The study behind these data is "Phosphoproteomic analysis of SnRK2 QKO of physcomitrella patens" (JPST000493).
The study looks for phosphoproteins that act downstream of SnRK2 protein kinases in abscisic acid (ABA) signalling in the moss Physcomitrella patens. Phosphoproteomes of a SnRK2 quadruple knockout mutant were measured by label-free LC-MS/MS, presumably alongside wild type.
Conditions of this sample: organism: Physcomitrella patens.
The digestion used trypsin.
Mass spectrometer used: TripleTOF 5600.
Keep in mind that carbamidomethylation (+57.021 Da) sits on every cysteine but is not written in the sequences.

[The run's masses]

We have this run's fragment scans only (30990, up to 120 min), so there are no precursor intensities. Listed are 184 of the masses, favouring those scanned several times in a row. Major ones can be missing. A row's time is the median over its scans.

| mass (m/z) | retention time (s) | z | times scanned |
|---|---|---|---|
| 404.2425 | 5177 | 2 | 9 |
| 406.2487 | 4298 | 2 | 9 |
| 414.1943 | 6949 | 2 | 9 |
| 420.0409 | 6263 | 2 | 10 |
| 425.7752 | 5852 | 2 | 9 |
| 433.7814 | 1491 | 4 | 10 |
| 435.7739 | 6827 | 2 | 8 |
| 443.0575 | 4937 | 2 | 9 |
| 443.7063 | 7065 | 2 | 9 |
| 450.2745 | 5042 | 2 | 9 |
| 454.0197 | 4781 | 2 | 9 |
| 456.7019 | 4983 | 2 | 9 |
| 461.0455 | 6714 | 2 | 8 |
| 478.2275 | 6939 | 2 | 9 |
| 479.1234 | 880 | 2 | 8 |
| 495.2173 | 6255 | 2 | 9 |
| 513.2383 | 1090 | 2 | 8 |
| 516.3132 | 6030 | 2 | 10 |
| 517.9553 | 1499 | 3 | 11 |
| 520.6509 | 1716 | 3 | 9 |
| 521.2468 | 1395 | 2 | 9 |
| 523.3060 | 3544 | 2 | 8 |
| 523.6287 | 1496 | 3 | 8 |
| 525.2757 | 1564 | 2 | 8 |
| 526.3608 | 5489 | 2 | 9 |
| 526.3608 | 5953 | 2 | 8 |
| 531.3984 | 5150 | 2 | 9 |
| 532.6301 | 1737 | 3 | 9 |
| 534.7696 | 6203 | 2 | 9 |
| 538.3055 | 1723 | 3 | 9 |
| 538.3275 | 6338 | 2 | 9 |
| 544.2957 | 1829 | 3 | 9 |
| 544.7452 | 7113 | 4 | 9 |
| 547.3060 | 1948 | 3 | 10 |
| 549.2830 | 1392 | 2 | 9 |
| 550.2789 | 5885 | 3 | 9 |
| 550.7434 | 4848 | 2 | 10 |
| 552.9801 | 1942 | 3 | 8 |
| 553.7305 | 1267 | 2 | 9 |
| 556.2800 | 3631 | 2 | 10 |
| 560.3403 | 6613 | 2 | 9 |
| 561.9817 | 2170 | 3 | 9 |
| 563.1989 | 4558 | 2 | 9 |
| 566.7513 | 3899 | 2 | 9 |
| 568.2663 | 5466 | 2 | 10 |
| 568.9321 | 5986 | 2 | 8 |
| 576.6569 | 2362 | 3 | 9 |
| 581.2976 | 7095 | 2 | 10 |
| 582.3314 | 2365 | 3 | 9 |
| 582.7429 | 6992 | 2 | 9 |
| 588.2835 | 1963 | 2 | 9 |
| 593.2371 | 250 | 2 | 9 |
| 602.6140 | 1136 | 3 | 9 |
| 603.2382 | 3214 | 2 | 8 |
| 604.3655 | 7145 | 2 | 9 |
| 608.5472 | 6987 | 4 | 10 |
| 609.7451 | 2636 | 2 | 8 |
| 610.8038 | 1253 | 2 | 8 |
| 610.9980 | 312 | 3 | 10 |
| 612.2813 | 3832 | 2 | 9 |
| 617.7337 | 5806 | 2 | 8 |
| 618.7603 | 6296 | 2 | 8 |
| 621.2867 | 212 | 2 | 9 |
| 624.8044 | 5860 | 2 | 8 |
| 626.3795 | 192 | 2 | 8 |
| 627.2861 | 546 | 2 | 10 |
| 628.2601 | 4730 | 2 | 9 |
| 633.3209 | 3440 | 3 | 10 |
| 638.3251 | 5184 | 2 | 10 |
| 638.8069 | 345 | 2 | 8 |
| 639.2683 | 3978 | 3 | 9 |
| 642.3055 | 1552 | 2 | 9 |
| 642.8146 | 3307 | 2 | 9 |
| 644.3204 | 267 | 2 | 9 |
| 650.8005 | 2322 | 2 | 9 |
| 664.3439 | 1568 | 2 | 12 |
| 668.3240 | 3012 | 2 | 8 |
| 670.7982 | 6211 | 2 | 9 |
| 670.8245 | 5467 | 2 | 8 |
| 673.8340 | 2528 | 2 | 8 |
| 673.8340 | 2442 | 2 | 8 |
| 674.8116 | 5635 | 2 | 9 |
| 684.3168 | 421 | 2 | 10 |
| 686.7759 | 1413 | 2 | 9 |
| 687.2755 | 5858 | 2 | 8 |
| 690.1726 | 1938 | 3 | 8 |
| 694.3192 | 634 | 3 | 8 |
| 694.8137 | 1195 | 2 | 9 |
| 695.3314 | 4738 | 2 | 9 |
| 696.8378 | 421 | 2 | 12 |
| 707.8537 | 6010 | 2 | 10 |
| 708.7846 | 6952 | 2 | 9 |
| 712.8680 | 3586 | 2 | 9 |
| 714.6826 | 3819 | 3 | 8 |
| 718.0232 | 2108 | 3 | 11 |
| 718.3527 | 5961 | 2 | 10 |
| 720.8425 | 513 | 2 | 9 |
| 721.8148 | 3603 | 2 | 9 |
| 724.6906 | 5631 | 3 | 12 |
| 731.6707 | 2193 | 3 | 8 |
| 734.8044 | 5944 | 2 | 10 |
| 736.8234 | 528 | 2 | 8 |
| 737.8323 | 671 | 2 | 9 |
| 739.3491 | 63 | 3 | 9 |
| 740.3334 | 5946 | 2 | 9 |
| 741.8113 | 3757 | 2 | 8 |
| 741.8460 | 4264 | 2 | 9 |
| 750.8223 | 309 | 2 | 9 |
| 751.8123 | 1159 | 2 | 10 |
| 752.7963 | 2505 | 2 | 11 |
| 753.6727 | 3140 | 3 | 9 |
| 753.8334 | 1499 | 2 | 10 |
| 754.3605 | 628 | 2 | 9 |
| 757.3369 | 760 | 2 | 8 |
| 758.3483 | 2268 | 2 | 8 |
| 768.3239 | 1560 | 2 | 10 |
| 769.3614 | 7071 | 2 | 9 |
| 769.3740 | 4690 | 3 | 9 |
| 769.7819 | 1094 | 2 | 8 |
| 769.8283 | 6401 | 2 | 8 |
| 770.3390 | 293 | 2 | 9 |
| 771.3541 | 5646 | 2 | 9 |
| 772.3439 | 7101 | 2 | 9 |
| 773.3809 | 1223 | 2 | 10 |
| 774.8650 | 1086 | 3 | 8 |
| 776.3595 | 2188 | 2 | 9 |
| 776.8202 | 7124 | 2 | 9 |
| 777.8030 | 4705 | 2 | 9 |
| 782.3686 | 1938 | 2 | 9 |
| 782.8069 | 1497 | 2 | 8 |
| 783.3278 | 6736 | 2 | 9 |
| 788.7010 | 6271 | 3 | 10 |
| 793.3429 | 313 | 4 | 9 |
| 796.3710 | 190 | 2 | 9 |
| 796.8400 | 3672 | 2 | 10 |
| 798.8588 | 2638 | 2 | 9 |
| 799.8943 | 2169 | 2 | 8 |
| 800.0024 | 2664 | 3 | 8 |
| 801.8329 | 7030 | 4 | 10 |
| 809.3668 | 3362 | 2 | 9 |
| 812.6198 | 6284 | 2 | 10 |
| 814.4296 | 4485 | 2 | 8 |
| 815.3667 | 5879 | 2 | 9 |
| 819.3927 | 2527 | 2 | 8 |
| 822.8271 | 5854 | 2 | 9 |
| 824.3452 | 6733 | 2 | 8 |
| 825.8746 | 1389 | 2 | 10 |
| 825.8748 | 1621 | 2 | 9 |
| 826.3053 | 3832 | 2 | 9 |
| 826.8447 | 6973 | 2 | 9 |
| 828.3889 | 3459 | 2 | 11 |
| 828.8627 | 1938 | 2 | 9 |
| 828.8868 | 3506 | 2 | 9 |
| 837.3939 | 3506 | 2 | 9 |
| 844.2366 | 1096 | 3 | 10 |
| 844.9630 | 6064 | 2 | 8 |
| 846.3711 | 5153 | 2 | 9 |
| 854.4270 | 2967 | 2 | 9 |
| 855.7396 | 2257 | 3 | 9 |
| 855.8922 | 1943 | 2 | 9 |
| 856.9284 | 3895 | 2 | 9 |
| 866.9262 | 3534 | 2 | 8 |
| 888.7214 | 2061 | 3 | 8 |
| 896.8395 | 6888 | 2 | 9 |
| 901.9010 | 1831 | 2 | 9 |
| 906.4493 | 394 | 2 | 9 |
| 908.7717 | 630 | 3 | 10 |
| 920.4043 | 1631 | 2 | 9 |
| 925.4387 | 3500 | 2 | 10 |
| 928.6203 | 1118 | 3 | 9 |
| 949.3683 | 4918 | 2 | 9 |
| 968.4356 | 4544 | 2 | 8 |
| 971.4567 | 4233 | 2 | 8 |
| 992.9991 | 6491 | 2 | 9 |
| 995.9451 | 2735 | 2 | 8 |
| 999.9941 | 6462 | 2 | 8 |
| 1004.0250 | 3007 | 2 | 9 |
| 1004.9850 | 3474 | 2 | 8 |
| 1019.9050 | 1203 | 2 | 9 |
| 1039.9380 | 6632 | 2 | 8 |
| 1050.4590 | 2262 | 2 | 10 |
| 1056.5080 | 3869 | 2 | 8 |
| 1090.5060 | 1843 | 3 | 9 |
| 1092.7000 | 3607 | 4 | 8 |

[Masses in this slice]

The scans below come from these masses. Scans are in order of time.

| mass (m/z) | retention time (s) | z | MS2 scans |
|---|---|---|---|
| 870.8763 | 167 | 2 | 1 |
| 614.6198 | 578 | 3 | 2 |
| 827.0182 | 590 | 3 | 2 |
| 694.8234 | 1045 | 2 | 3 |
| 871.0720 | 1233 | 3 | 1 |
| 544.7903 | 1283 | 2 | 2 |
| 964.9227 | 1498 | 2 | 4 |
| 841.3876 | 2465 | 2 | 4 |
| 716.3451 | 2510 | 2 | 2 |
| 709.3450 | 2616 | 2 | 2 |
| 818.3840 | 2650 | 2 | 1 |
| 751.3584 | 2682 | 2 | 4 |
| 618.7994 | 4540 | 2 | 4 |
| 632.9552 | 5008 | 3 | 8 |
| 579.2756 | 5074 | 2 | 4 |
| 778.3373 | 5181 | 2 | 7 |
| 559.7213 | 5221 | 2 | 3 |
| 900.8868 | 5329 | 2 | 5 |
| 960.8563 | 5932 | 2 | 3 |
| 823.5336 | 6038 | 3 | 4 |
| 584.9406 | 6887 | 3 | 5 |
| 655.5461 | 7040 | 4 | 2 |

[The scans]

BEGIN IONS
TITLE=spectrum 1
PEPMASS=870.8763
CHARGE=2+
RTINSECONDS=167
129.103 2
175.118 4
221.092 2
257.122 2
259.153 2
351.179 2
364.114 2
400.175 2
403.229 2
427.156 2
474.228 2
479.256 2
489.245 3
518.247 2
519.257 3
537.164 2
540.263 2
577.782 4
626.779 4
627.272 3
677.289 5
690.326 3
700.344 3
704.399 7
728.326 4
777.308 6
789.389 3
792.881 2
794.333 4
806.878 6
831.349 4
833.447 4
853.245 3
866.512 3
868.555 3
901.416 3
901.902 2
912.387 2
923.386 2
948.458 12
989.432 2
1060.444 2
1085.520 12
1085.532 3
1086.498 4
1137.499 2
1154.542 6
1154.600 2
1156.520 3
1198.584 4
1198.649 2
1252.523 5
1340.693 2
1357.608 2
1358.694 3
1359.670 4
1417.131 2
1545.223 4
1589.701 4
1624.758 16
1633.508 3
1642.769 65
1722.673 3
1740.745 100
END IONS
Interpretation: S(+79.97)SSSNLHDETESLVR
Certainty: 75%
Also possible: SSS(+79.97)SNLHDETESLVR [10%]; SS(+79.97)SSNLHDETESLVR [5%]
The site of the modification is ambiguous.
Peaks accounted for (best match):
1740.75  precursor
948.46  y8
1085.52  y9
704.40  y6
1198.58  y10
175.12  y1
833.45  y7
700.34  y12^2

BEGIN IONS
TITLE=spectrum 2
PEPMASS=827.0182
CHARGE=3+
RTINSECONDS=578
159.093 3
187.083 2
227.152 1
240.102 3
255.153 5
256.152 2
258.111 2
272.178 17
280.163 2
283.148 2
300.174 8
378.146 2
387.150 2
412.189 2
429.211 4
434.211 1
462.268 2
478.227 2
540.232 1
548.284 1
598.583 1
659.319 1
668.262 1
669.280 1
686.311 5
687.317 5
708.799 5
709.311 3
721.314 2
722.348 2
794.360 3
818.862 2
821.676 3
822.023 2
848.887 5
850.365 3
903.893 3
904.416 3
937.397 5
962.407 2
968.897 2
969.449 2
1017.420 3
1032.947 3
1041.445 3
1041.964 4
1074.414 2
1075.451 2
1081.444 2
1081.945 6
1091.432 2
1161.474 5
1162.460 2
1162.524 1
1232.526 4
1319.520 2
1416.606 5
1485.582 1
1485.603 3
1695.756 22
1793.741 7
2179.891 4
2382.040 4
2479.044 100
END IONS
Interpretation: WIEQEPLS(+79.97)PSASHSENETSDR
Certainty: 99%
Peaks accounted for:
2479.04  precursor
1695.76  y16-H3PO4
272.18  a2
300.17  b2
1793.74  y16
1081.95  y19-NH3^2
937.40  y8
1161.47  y10
708.80  y13^2
686.31  b5
1416.61  y13
1232.53  y11
2179.89  y19
429.21  b3
159.09  imm. W
1041.45  y19-H3PO4^2
794.36  precursor-H3PO4^3
850.37  y7
1485.60  y14-H3PO4
1017.42  y18-NH3^2
387.15  int EQE
1081.44  y19-H2O^2
721.31  y6
478.23  y4
378.15  int PLS(+79.97)
1319.52  y12
669.28  b5-NH3

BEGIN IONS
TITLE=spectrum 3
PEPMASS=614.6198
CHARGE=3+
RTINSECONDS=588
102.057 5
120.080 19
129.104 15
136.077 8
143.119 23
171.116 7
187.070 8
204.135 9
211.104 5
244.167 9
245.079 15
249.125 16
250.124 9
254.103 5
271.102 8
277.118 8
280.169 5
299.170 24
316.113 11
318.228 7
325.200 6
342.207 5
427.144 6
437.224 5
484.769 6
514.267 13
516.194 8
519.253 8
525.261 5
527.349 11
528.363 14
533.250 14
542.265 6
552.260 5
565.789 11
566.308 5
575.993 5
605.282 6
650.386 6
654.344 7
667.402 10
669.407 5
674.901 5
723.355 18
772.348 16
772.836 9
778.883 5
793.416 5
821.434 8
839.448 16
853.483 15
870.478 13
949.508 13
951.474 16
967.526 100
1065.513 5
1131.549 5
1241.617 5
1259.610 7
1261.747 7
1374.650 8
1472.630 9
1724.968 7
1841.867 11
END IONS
Interpretation: GLQADEYPSLRPSGS(+79.97)GK
Certainty: 60%
Also possible: GLQADEYPSLRPS(+79.97)GSGK [30%]
The site of the modification is ambiguous.
Peaks accounted for (best match):
967.53  y10-H3PO4
299.17  b3
143.12  a2
723.36  y14-H3PO4^2
772.35  y14^2
533.25  y10^2
514.27  y6-H3PO4
870.48  y9-H3PO4
316.11  int ADE
1472.63  y13
204.14  y2
1374.65  y13-H3PO4
136.08  imm. Y
1065.51  y10

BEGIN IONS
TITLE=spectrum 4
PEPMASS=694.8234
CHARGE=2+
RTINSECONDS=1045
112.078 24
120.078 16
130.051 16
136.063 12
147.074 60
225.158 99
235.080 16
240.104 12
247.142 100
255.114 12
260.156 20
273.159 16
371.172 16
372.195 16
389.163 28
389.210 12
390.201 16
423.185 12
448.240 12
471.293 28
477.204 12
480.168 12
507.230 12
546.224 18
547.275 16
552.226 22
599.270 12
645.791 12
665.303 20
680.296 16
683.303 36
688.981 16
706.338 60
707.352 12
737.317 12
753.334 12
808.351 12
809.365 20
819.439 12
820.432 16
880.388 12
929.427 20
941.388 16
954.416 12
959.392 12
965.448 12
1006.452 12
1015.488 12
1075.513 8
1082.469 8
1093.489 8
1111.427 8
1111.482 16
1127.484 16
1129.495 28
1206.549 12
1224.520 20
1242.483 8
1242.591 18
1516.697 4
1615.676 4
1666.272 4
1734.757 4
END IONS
Interpretation: M(+15.99)SSTFIGNSTSIQ
Certainty: 30%
Peaks accounted for:
147.07  y1
706.34  y7
683.30  b6
1129.50  b11
260.16  y2
665.30  b6-H2O
1242.59  b12
120.08  imm. F
130.05  y1-NH3
941.39  b9
1111.48  b11-H2O
423.19  int SSTF
448.24  y4

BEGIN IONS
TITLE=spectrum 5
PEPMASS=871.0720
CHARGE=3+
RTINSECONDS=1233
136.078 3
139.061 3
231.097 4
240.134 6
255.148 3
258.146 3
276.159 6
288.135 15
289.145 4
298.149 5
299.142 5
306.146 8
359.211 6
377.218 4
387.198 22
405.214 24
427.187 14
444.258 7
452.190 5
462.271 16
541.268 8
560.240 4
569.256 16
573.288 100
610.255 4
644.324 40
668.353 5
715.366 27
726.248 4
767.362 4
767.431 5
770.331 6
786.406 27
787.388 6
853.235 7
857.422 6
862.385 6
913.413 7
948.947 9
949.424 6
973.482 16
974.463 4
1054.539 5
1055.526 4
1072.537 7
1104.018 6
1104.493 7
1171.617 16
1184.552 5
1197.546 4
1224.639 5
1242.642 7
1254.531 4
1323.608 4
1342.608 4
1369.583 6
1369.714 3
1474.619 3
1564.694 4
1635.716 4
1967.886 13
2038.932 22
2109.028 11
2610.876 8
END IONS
Interpretation: FASVPSGGGGGVVVASGGGS(+79.97)SAAAAPAEEK
Certainty: 60%
Also possible: FASVPSGGGGGVVVASGGGSS(+79.97)AAAAPAEEK [30%]
The site of the modification is ambiguous.
Peaks accounted for (best match):
573.29  y5
644.32  y6
786.41  y8
715.37  y7
405.21  b4
2038.93  b25
387.20  b4-H2O
1171.62  b14
973.48  b12
288.14  b3-H2O
427.19  int PAEE
1967.89  b24
2109.03  b27-H3PO4
306.15  b3
1072.54  b13
1242.64  b15
1369.58  y15
857.42  y9
770.33  y17^2
240.13  int AAP
276.16  y2
1104.02  y26^2
1054.54  b13-H2O
1184.55  y14-H3PO4
1224.64  b15-H2O
377.22  a4
974.46  y23-H2O^2
1342.61  y16-H3PO4
258.15  y2-H2O

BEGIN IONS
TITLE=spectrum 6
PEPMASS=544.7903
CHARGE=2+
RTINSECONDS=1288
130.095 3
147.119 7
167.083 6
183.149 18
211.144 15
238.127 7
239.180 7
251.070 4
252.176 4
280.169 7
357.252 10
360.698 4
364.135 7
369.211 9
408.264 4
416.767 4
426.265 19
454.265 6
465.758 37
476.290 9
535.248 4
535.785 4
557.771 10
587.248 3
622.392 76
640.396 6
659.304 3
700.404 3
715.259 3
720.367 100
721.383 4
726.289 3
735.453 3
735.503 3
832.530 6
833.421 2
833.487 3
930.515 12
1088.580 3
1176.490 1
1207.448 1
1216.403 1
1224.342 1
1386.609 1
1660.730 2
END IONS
Interpretation: ASPLPVS(+79.97)PIK
Certainty: 60%
Peaks accounted for:
720.37  y6
622.39  y6-H3PO4
465.76  y8^2
426.27  y4-H3PO4
183.15  int PL-CO
211.14  int PL
930.52  y8
357.25  y3
369.21  b4
832.53  y8-H3PO4
416.77  y8-H3PO4^2
535.79  precursor-H2O^2
1088.58  precursor

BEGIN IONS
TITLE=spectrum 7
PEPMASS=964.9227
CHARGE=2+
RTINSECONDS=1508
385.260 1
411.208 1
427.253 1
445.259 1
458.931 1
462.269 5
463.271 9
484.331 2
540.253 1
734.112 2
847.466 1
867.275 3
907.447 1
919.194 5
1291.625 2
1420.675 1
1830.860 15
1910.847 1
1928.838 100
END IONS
Interpretation: ARNS(+79.97)EGEEEFSEVPIR
Certainty: 90%
Peaks accounted for:
484.33  y4
1291.63  y11
1420.68  y12
385.26  y3
540.25  b5-H3PO4
411.21  b4-H3PO4
847.47  y7

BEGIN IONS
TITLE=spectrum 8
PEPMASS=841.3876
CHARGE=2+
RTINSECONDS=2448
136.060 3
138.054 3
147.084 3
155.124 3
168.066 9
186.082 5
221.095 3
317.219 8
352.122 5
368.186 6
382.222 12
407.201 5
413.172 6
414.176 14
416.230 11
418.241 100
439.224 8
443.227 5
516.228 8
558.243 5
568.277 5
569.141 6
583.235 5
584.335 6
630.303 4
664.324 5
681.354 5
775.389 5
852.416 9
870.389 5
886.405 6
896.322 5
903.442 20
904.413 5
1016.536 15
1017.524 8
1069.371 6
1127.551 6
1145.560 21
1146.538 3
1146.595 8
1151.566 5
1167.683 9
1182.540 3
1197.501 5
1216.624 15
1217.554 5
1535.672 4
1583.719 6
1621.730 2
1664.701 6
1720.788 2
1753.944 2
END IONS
Interpretation: ANS(+79.97)LAEIQEEEAAVK
Certainty: 99%
Peaks accounted for:
1145.56  y10
903.44  y8
1016.54  y9
1216.62  y11
317.22  y3
439.22  b5-H3PO4
368.19  b4-H3PO4
886.41  y8-NH3
1127.55  y10-H2O
681.35  b7-H3PO4
568.28  b6-H3PO4
443.23  y8-H2O^2
775.39  y7
1535.67  b14

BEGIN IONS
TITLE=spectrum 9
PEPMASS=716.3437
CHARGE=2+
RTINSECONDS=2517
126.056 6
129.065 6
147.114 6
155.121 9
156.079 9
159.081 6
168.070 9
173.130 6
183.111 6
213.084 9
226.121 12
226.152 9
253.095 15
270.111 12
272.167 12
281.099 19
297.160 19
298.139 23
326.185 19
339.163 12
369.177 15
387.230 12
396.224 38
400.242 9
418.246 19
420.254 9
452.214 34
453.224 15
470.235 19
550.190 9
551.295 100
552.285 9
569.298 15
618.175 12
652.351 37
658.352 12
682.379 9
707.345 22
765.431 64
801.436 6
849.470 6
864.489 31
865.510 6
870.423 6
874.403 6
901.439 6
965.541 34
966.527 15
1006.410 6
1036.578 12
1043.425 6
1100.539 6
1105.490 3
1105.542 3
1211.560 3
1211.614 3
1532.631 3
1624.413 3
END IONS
Interpretation: S(+79.97)IDATVLTPQAVH
Certainty: 90%
Peaks accounted for:
551.30  y5
765.43  y7
396.22  int PQAV
652.35  y6
965.54  y9
864.49  y8
298.14  b3-H3PO4
707.35  precursor-H2O^2
326.19  y3
253.10  a2
369.18  b4-H3PO4
569.30  b6-H3PO4
226.12  int PQ
1036.58  y10
156.08  y1
550.19  b5-H2O
682.38  b7-H3PO4
183.11  b2-H3PO4

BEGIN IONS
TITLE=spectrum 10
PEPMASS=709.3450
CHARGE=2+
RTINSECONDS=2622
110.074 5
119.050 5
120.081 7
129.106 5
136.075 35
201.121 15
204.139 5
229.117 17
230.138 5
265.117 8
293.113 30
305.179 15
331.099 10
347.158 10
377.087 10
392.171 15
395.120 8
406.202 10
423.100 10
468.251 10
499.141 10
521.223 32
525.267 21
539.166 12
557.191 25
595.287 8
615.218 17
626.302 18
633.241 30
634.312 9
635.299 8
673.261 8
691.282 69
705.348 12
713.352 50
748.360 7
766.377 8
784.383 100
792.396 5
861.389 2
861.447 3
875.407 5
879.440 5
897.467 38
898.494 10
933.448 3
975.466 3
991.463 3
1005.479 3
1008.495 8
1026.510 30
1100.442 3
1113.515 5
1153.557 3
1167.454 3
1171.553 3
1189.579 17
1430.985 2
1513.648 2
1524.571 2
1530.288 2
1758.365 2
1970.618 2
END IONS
Interpretation: DLYEIASTGYTGK
Certainty: 99%
Peaks accounted for:
784.38  y8
713.35  y7
897.47  y9
136.08  imm. Y
521.22  b4
1026.51  y10
293.11  int YE
525.27  y5
626.30  y6
1189.58  y11
229.12  b2
201.12  a2
305.18  y3
705.35  b6
468.25  y4
634.31  b5
265.12  int YT
595.29  y11^2
766.38  y8-H2O
1008.50  y10-H2O
875.41  b8-H2O
879.44  y9-H2O
1113.52  b10
1171.55  y11-H2O

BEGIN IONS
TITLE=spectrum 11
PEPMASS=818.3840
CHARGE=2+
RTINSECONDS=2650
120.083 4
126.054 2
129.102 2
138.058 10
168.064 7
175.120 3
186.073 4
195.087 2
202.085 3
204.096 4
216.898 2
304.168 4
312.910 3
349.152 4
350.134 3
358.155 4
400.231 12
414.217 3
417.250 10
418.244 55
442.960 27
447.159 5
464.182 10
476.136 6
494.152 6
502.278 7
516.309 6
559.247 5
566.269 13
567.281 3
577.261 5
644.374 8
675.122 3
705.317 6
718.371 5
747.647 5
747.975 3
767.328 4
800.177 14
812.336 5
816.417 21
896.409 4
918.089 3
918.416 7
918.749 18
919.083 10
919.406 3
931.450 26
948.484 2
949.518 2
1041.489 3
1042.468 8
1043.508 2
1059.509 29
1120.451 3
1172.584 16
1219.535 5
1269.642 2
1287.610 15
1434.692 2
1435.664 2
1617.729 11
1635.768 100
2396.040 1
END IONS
Interpretation: NSFDLQDGDQVLER
Certainty: 99%
Peaks accounted for:
1635.77  precursor
1059.51  y9
931.45  y8
816.42  y7
1172.58  y10
1287.61  y11
417.25  y3
464.18  b4
644.37  y5
1042.47  y9-NH3
516.31  y4
705.32  b6
447.16  b4-NH3
1219.54  b11
577.26  b5
559.25  b5-H2O
120.08  imm. F
349.15  b3
175.12  y1
202.09  b2
1041.49  y9-H2O
1120.45  b10
350.13  int SFD
1434.69  y12

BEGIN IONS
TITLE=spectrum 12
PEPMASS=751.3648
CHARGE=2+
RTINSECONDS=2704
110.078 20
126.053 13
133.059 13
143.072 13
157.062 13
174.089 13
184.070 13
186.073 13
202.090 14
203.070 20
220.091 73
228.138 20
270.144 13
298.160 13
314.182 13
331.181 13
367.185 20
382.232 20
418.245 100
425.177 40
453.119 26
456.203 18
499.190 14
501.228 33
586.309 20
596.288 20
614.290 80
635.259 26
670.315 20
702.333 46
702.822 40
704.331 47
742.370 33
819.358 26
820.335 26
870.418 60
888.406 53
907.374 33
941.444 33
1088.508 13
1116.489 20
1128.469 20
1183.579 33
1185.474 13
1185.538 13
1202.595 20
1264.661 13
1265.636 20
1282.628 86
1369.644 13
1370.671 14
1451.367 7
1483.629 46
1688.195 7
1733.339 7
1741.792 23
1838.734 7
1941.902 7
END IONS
Interpretation: DSAGGLLQQAGNAVSN
Certainty: 99%
Peaks accounted for:
1282.63  b14
614.29  y7-H2O
220.09  y2
870.42  b9
888.41  y9
742.37  b8
501.23  b6
941.44  b10
1183.58  b13
203.07  b2
596.29  b7-H2O
1265.64  b14-NH3
133.06  y1
1369.64  b15

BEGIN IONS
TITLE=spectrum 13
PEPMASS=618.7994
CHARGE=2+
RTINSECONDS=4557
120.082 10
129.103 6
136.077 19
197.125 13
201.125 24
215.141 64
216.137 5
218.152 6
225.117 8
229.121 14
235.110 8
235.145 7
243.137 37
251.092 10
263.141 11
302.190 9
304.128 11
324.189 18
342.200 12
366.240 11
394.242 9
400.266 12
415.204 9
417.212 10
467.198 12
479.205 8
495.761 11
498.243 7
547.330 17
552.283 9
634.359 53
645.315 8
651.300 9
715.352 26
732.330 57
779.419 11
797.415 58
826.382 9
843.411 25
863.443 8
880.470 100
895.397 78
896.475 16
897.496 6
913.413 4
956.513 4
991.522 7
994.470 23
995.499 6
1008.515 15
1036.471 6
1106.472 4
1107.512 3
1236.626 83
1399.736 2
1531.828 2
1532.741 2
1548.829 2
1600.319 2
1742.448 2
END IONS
Interpretation: ELVYSFS(+79.97)LAK
Certainty: 98%
Peaks accounted for:
895.40  y7
215.14  a2
797.42  y7-H3PO4
732.33  y6
634.36  y6-H3PO4
243.14  b2
201.13  y2-NH3
994.47  y8
136.08  imm. Y
324.19  b3-H2O
547.33  y5-H3PO4
896.48  y8-H3PO4
342.20  b3
263.14  int VY
120.08  imm. F
235.11  int SF
235.15  int VY-CO
129.10  y1-H2O
218.15  y2

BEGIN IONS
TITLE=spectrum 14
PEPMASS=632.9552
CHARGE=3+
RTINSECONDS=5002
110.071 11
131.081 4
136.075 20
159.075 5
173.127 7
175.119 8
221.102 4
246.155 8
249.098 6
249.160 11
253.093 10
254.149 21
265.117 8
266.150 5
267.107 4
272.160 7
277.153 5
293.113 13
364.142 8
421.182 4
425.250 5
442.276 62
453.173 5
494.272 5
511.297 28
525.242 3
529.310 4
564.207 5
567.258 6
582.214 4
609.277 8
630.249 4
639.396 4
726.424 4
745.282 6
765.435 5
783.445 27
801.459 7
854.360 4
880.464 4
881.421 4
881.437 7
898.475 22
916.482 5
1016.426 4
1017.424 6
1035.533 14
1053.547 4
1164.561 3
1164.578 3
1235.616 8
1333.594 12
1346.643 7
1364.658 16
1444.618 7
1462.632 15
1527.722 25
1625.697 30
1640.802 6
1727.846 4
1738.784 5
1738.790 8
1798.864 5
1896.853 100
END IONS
Interpretation: ASLYEAEHDGSKS(+79.97)PVAR
Certainty: 95%
Peaks accounted for:
1896.85  precursor
442.28  y4
1625.70  y14
511.30  y5-H3PO4
783.45  y8-H3PO4
1527.72  y14-H3PO4
898.48  y9-H3PO4
254.15  b3-H2O
136.08  imm. Y
1364.66  y13-H3PO4
1462.63  y13
1035.53  y10-H3PO4
293.11  int YE
1333.59  y12
249.16  int LY-CO
110.07  imm. H
253.09  int HD
609.28  y5
1235.62  y12-H3PO4
175.12  y1
265.12  int YE-CO
246.16  y2
272.16  b3
1444.62  y13-H2O
567.26  y10^2
1640.80  y15-H3PO4
249.10  int EH-H2O
1738.78  y15
453.17  int AEHD
159.08  b2
277.15  int LY
425.25  y4-NH3
267.11  int EH
726.42  y7-H3PO4
131.08  a2
1016.43  b9
1727.85  y16-H3PO4
639.40  y6-H3PO4
881.42  y8
1164.58  y11-H3PO4

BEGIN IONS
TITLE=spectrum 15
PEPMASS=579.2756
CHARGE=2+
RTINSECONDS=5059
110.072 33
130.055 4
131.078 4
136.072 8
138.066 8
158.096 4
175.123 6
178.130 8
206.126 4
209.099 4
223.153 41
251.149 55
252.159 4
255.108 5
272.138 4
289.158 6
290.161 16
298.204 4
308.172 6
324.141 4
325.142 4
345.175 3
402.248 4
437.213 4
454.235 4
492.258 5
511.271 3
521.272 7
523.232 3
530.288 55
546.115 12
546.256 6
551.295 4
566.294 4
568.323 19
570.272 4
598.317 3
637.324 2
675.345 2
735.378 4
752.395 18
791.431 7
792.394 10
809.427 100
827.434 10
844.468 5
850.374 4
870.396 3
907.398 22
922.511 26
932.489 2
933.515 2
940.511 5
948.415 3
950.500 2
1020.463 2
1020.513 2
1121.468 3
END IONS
Interpretation: HLGPSPS(+79.97)LNR
Certainty: 95%
Peaks accounted for:
809.43  y8-H3PO4
251.15  b2
530.29  precursor-H3PO4^2
223.15  a2
110.07  imm. H
922.51  y9-H3PO4
907.40  y8
568.32  y5-H3PO4
752.40  y7-H3PO4
290.16  b3-H2O
289.16  y2
308.17  b3
492.26  b5
272.14  y2-NH3
325.14  y5-NH3^2
570.27  precursor-H2O^2
158.10  y1-NH3
850.37  y7
402.25  y3

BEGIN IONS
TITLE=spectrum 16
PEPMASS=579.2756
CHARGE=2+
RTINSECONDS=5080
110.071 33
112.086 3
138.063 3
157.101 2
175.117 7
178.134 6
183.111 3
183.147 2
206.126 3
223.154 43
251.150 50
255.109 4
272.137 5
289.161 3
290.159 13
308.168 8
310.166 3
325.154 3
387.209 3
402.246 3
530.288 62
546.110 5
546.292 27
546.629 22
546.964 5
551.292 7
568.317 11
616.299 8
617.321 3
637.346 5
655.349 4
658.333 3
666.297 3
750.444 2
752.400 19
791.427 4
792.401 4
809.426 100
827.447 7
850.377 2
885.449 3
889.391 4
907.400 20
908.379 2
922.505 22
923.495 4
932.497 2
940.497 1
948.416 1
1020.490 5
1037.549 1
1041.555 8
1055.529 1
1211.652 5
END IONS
The same precursor as scan 15 and at about the same time. Recurring here: scan 15's b2, b3, y2, y3, y7 and y8.
Interpretation: HLGPSPS(+79.97)LNR
Certainty: 90%
Also possible: HLGPS(+79.97)PSLNR [10%]
The site of the modification is ambiguous.
Peaks accounted for (best match):
809.43  y8-H3PO4
530.29  precursor-H3PO4^2
251.15  b2
223.15  a2
110.07  imm. H
922.51  y9-H3PO4
907.40  y8
752.40  y7-H3PO4
290.16  b3-H2O
568.32  y5-H3PO4
308.17  b3
175.12  y1
1020.49  y9
272.14  y2-NH3
655.35  y6-H3PO4
889.39  y8-H2O
387.21  b4-H2O
402.25  y3
112.09  imm. R-NH3
666.30  y5
289.16  y2
658.33  b7-H3PO4
885.45  b9-H3PO4
850.38  y7

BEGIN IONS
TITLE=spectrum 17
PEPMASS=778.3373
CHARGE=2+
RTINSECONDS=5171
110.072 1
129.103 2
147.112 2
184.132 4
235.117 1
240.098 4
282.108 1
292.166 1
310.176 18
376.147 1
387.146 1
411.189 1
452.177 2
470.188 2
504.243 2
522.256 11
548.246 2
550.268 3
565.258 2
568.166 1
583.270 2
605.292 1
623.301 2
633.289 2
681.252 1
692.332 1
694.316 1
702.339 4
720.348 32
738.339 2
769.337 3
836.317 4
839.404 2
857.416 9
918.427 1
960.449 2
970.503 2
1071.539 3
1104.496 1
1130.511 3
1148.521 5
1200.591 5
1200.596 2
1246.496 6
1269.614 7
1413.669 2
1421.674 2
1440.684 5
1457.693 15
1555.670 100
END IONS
Interpretation: S(+79.97)TSETIHPTPDYK
Certainty: 50%
Also possible: STS(+79.97)ETIHPTPDYK [30%]; ST(+79.97)SETIHPTPDYK [15%]
The site of the modification is ambiguous.
Peaks accounted for (best match):
1555.67  precursor
720.35  y6
310.18  y2
522.26  y4
857.42  y7
1269.61  y11-H2O
1246.50  b11
1200.59  y10
1148.52  b11-H3PO4
702.34  y6-H2O
836.32  b7
1071.54  y9
769.34  precursor-H2O^2
970.50  y8
738.34  b7-H3PO4
623.30  y5
129.10  y1-H2O
839.40  y7-H2O
504.24  y4-H2O
147.11  y1
568.17  b5-H2O
605.29  y5-H2O
411.19  int PTPD
376.15  int PDY
110.07  imm. H
387.15  b4-H3PO4
292.17  y2-H2O
235.12  int HP
681.25  b6-H2O

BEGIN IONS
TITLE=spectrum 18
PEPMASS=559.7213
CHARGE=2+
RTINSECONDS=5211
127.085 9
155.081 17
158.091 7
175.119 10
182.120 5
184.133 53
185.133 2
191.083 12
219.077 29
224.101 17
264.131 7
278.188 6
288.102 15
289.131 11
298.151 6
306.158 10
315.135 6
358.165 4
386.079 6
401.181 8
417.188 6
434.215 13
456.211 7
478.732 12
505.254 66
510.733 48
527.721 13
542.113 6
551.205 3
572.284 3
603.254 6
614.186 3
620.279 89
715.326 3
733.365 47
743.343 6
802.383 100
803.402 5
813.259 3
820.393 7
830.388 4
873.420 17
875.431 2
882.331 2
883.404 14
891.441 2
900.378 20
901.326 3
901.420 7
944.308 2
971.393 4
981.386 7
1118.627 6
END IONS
Interpretation: M(+15.99)AS(+79.97)IDAQMR
Certainty: 99%
Peaks accounted for:
802.38  y7-H3PO4
620.28  y5
505.25  y4
510.73  precursor-H3PO4^2
733.37  y6
219.08  b2
900.38  y7
873.42  y8-H3PO4
155.08  b2-CH4SO
288.10  b3-H3PO4
434.22  y3
527.72  precursor-CH4SO^2
191.08  a2
289.13  y2-NH3
306.16  y2
175.12  y1
401.18  b4-H3PO4
158.09  y1-NH3
417.19  y3-NH3
603.25  y5-NH3
386.08  b3
971.39  y8
551.21  precursor-NH3^2
614.19  b5
944.31  b8

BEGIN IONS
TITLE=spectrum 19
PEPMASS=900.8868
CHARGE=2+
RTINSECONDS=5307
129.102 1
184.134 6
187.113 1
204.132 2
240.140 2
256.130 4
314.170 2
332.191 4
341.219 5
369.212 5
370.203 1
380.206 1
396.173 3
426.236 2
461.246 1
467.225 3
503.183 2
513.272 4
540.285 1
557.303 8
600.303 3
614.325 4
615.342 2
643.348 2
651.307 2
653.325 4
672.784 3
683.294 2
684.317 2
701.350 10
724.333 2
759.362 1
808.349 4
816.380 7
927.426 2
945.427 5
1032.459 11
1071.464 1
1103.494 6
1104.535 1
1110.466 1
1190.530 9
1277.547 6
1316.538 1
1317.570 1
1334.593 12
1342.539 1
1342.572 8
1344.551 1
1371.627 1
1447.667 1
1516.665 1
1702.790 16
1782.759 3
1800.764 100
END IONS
Interpretation: S(+79.97)VSLGSSASEDSGPQQGK
Certainty: 55%
Also possible: SVS(+79.97)LGSSASEDSGPQQGK [45%]
The site of the modification is ambiguous.
Peaks accounted for (best match):
1800.76  precursor
1334.59  y14
1032.46  y10
701.35  y7
1190.53  y12
557.30  y5
816.38  y8
1277.55  y13
1103.49  y11
369.21  b4-H3PO4
945.43  y9
332.19  y3
614.33  y6
513.27  b6-H3PO4
256.13  b3-H3PO4
600.30  b7-H3PO4
426.24  b5-H3PO4
927.43  y9-H2O
204.13  y2
724.33  y15^2
129.10  y1-H2O
540.29  y5-NH3
1516.67  y16-H2O
1317.57  y14-NH3
1447.67  y15

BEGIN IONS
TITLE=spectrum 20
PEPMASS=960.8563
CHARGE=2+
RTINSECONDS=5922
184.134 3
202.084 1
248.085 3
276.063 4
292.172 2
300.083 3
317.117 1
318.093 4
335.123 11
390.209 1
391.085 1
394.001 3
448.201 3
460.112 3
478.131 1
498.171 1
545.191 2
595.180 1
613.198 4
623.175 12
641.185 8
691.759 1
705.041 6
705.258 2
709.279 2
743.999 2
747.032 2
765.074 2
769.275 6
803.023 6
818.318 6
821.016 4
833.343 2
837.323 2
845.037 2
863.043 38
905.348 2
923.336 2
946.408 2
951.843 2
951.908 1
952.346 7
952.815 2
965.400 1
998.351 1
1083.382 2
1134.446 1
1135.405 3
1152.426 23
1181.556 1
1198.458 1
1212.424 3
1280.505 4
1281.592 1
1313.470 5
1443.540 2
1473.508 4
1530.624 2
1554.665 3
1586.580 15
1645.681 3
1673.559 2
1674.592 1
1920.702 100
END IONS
Interpretation: DCDSYKPGCETCISND
Certainty: 99%
Peaks accounted for:
1920.70  precursor
1152.43  y10
1586.58  b13
623.18  b5-H2O
335.12  y3
641.19  b5
952.35  precursor-NH3^2
769.28  b6
1313.47  b11
1473.51  b12
276.06  b2
1280.51  y11
318.09  y3-NH3
1135.41  y10-NH3
460.11  b4-H2O
1212.42  b10
248.09  y2
448.20  y4
905.35  b8-H2O
709.28  y6
1083.38  b9
951.84  precursor-H2O^2
1530.62  y13
837.32  b14^2
391.09  b3
478.13  b4
998.35  y8

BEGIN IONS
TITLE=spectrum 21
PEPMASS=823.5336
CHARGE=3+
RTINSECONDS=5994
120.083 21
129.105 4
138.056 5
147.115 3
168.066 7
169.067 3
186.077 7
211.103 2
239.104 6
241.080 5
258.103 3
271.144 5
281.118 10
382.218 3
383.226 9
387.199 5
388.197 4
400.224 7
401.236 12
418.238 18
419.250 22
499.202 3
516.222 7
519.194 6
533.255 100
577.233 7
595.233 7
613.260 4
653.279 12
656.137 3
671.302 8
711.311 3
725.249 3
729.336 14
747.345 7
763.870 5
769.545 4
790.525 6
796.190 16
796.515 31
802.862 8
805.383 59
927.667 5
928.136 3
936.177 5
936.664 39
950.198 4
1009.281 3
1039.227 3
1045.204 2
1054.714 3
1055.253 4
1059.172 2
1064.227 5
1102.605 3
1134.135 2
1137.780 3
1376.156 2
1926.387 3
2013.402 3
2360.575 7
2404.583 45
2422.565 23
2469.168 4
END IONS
Interpretation: unassigned

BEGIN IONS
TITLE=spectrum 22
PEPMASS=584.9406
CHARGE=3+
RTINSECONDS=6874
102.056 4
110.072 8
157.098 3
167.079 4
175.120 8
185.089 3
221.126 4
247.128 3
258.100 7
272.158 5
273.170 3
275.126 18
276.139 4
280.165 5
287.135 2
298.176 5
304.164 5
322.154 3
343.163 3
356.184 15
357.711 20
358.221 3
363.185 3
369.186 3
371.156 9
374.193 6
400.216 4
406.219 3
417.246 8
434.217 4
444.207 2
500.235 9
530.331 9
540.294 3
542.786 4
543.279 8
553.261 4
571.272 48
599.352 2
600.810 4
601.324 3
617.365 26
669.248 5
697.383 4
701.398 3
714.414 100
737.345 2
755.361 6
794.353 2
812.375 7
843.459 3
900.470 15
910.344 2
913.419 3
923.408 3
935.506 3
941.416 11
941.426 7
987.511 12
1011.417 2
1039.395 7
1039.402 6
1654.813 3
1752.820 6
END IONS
Interpretation: HHVGS(+79.97)APSGEPSLLER
Certainty: 99%
Peaks accounted for:
714.41  y6
571.27  b6-H3PO4
617.37  y5
357.71  y6^2
275.13  b2
356.18  b3-H2O
900.47  y8
987.51  y9
371.16  int PSGE
500.24  b5-H3PO4
530.33  y4
175.12  y1
417.25  y3
110.07  imm. H
941.43  b10-H3PO4
812.38  b9-H3PO4
1752.82  precursor
374.19  b3
1039.40  b10
755.36  b8-H3PO4
304.16  y2
669.25  b6
280.17  int PSL-H2O
298.18  int PSL
697.38  y6-NH3
102.06  imm. E
400.22  y3-NH3
542.79  y10^2
247.13  a2
843.46  y7
157.10  int VG
287.14  y2-NH3
599.35  y5-H2O

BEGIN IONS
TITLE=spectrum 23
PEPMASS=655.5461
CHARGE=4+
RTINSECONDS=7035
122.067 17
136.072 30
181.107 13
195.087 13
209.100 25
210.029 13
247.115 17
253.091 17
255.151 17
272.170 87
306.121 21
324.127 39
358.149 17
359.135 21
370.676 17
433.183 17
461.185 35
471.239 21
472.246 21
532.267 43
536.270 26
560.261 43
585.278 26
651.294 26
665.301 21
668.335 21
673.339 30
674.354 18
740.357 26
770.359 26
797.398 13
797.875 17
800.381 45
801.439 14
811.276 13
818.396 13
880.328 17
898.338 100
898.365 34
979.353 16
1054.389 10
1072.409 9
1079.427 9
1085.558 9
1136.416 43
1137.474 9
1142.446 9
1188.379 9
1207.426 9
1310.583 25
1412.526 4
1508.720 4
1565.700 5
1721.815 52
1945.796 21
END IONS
Interpretation: HADHVLKEEYLEEQPTCST(+79.97)PR
Certainty: 65%
Also possible: HADHVLKEEYLEEQPTCS(+79.97)TPR [20%]
The site of the modification is ambiguous.
Peaks accounted for (best match):
898.34  y7
272.17  y2
1721.82  b14
800.38  y7-H3PO4
560.26  b5
324.13  b3
461.19  b4
673.34  b6
136.07  imm. Y
651.29  precursor-NH3^4
209.10  b2
306.12  b3-H2O
359.14  int PTC
668.34  b11^2
880.33  y7-H2O
253.09  int DH
801.44  b7
181.11  a2

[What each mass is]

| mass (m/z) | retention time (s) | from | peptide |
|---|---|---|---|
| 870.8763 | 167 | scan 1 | S(+79.97)SSSNLHDETESLVR (site uncertain) |
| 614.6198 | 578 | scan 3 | GLQADEYPSLRPSGS(+79.97)GK (site uncertain) |
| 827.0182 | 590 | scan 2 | WIEQEPLS(+79.97)PSASHSENETSDR |
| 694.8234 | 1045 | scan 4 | M(+15.99)SSTFIGNSTSIQ (only a guess) |
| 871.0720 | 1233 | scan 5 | FASVPSGGGGGVVVASGGGS(+79.97)SAAAAPAEEK (site uncertain) |
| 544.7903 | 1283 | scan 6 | ASPLPVS(+79.97)PIK (uncertain) |
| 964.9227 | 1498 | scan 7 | ARNS(+79.97)EGEEEFSEVPIR |
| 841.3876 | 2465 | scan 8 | ANS(+79.97)LAEIQEEEAAVK |
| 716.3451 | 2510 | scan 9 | S(+79.97)IDATVLTPQAVH |
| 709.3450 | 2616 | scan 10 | DLYEIASTGYTGK |
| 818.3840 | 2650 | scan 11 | NSFDLQDGDQVLER |
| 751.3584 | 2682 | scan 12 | DSAGGLLQQAGNAVSN |
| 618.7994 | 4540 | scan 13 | ELVYSFS(+79.97)LAK |
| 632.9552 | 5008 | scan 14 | ASLYEAEHDGSKS(+79.97)PVAR |
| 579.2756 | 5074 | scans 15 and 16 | HLGPSPS(+79.97)LNR |
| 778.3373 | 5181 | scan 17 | S(+79.97)TSETIHPTPDYK (site uncertain) |
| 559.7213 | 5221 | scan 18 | M(+15.99)AS(+79.97)IDAQMR |
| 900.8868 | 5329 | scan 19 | S(+79.97)VSLGSSASEDSGPQQGK (site uncertain) |
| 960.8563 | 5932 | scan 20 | DCDSYKPGCETCISND |
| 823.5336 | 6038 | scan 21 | unknown |
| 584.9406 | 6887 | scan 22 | HHVGS(+79.97)APSGEPSLLER |
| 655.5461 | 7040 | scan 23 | HADHVLKEEYLEEQPTCST(+79.97)PR (site uncertain) |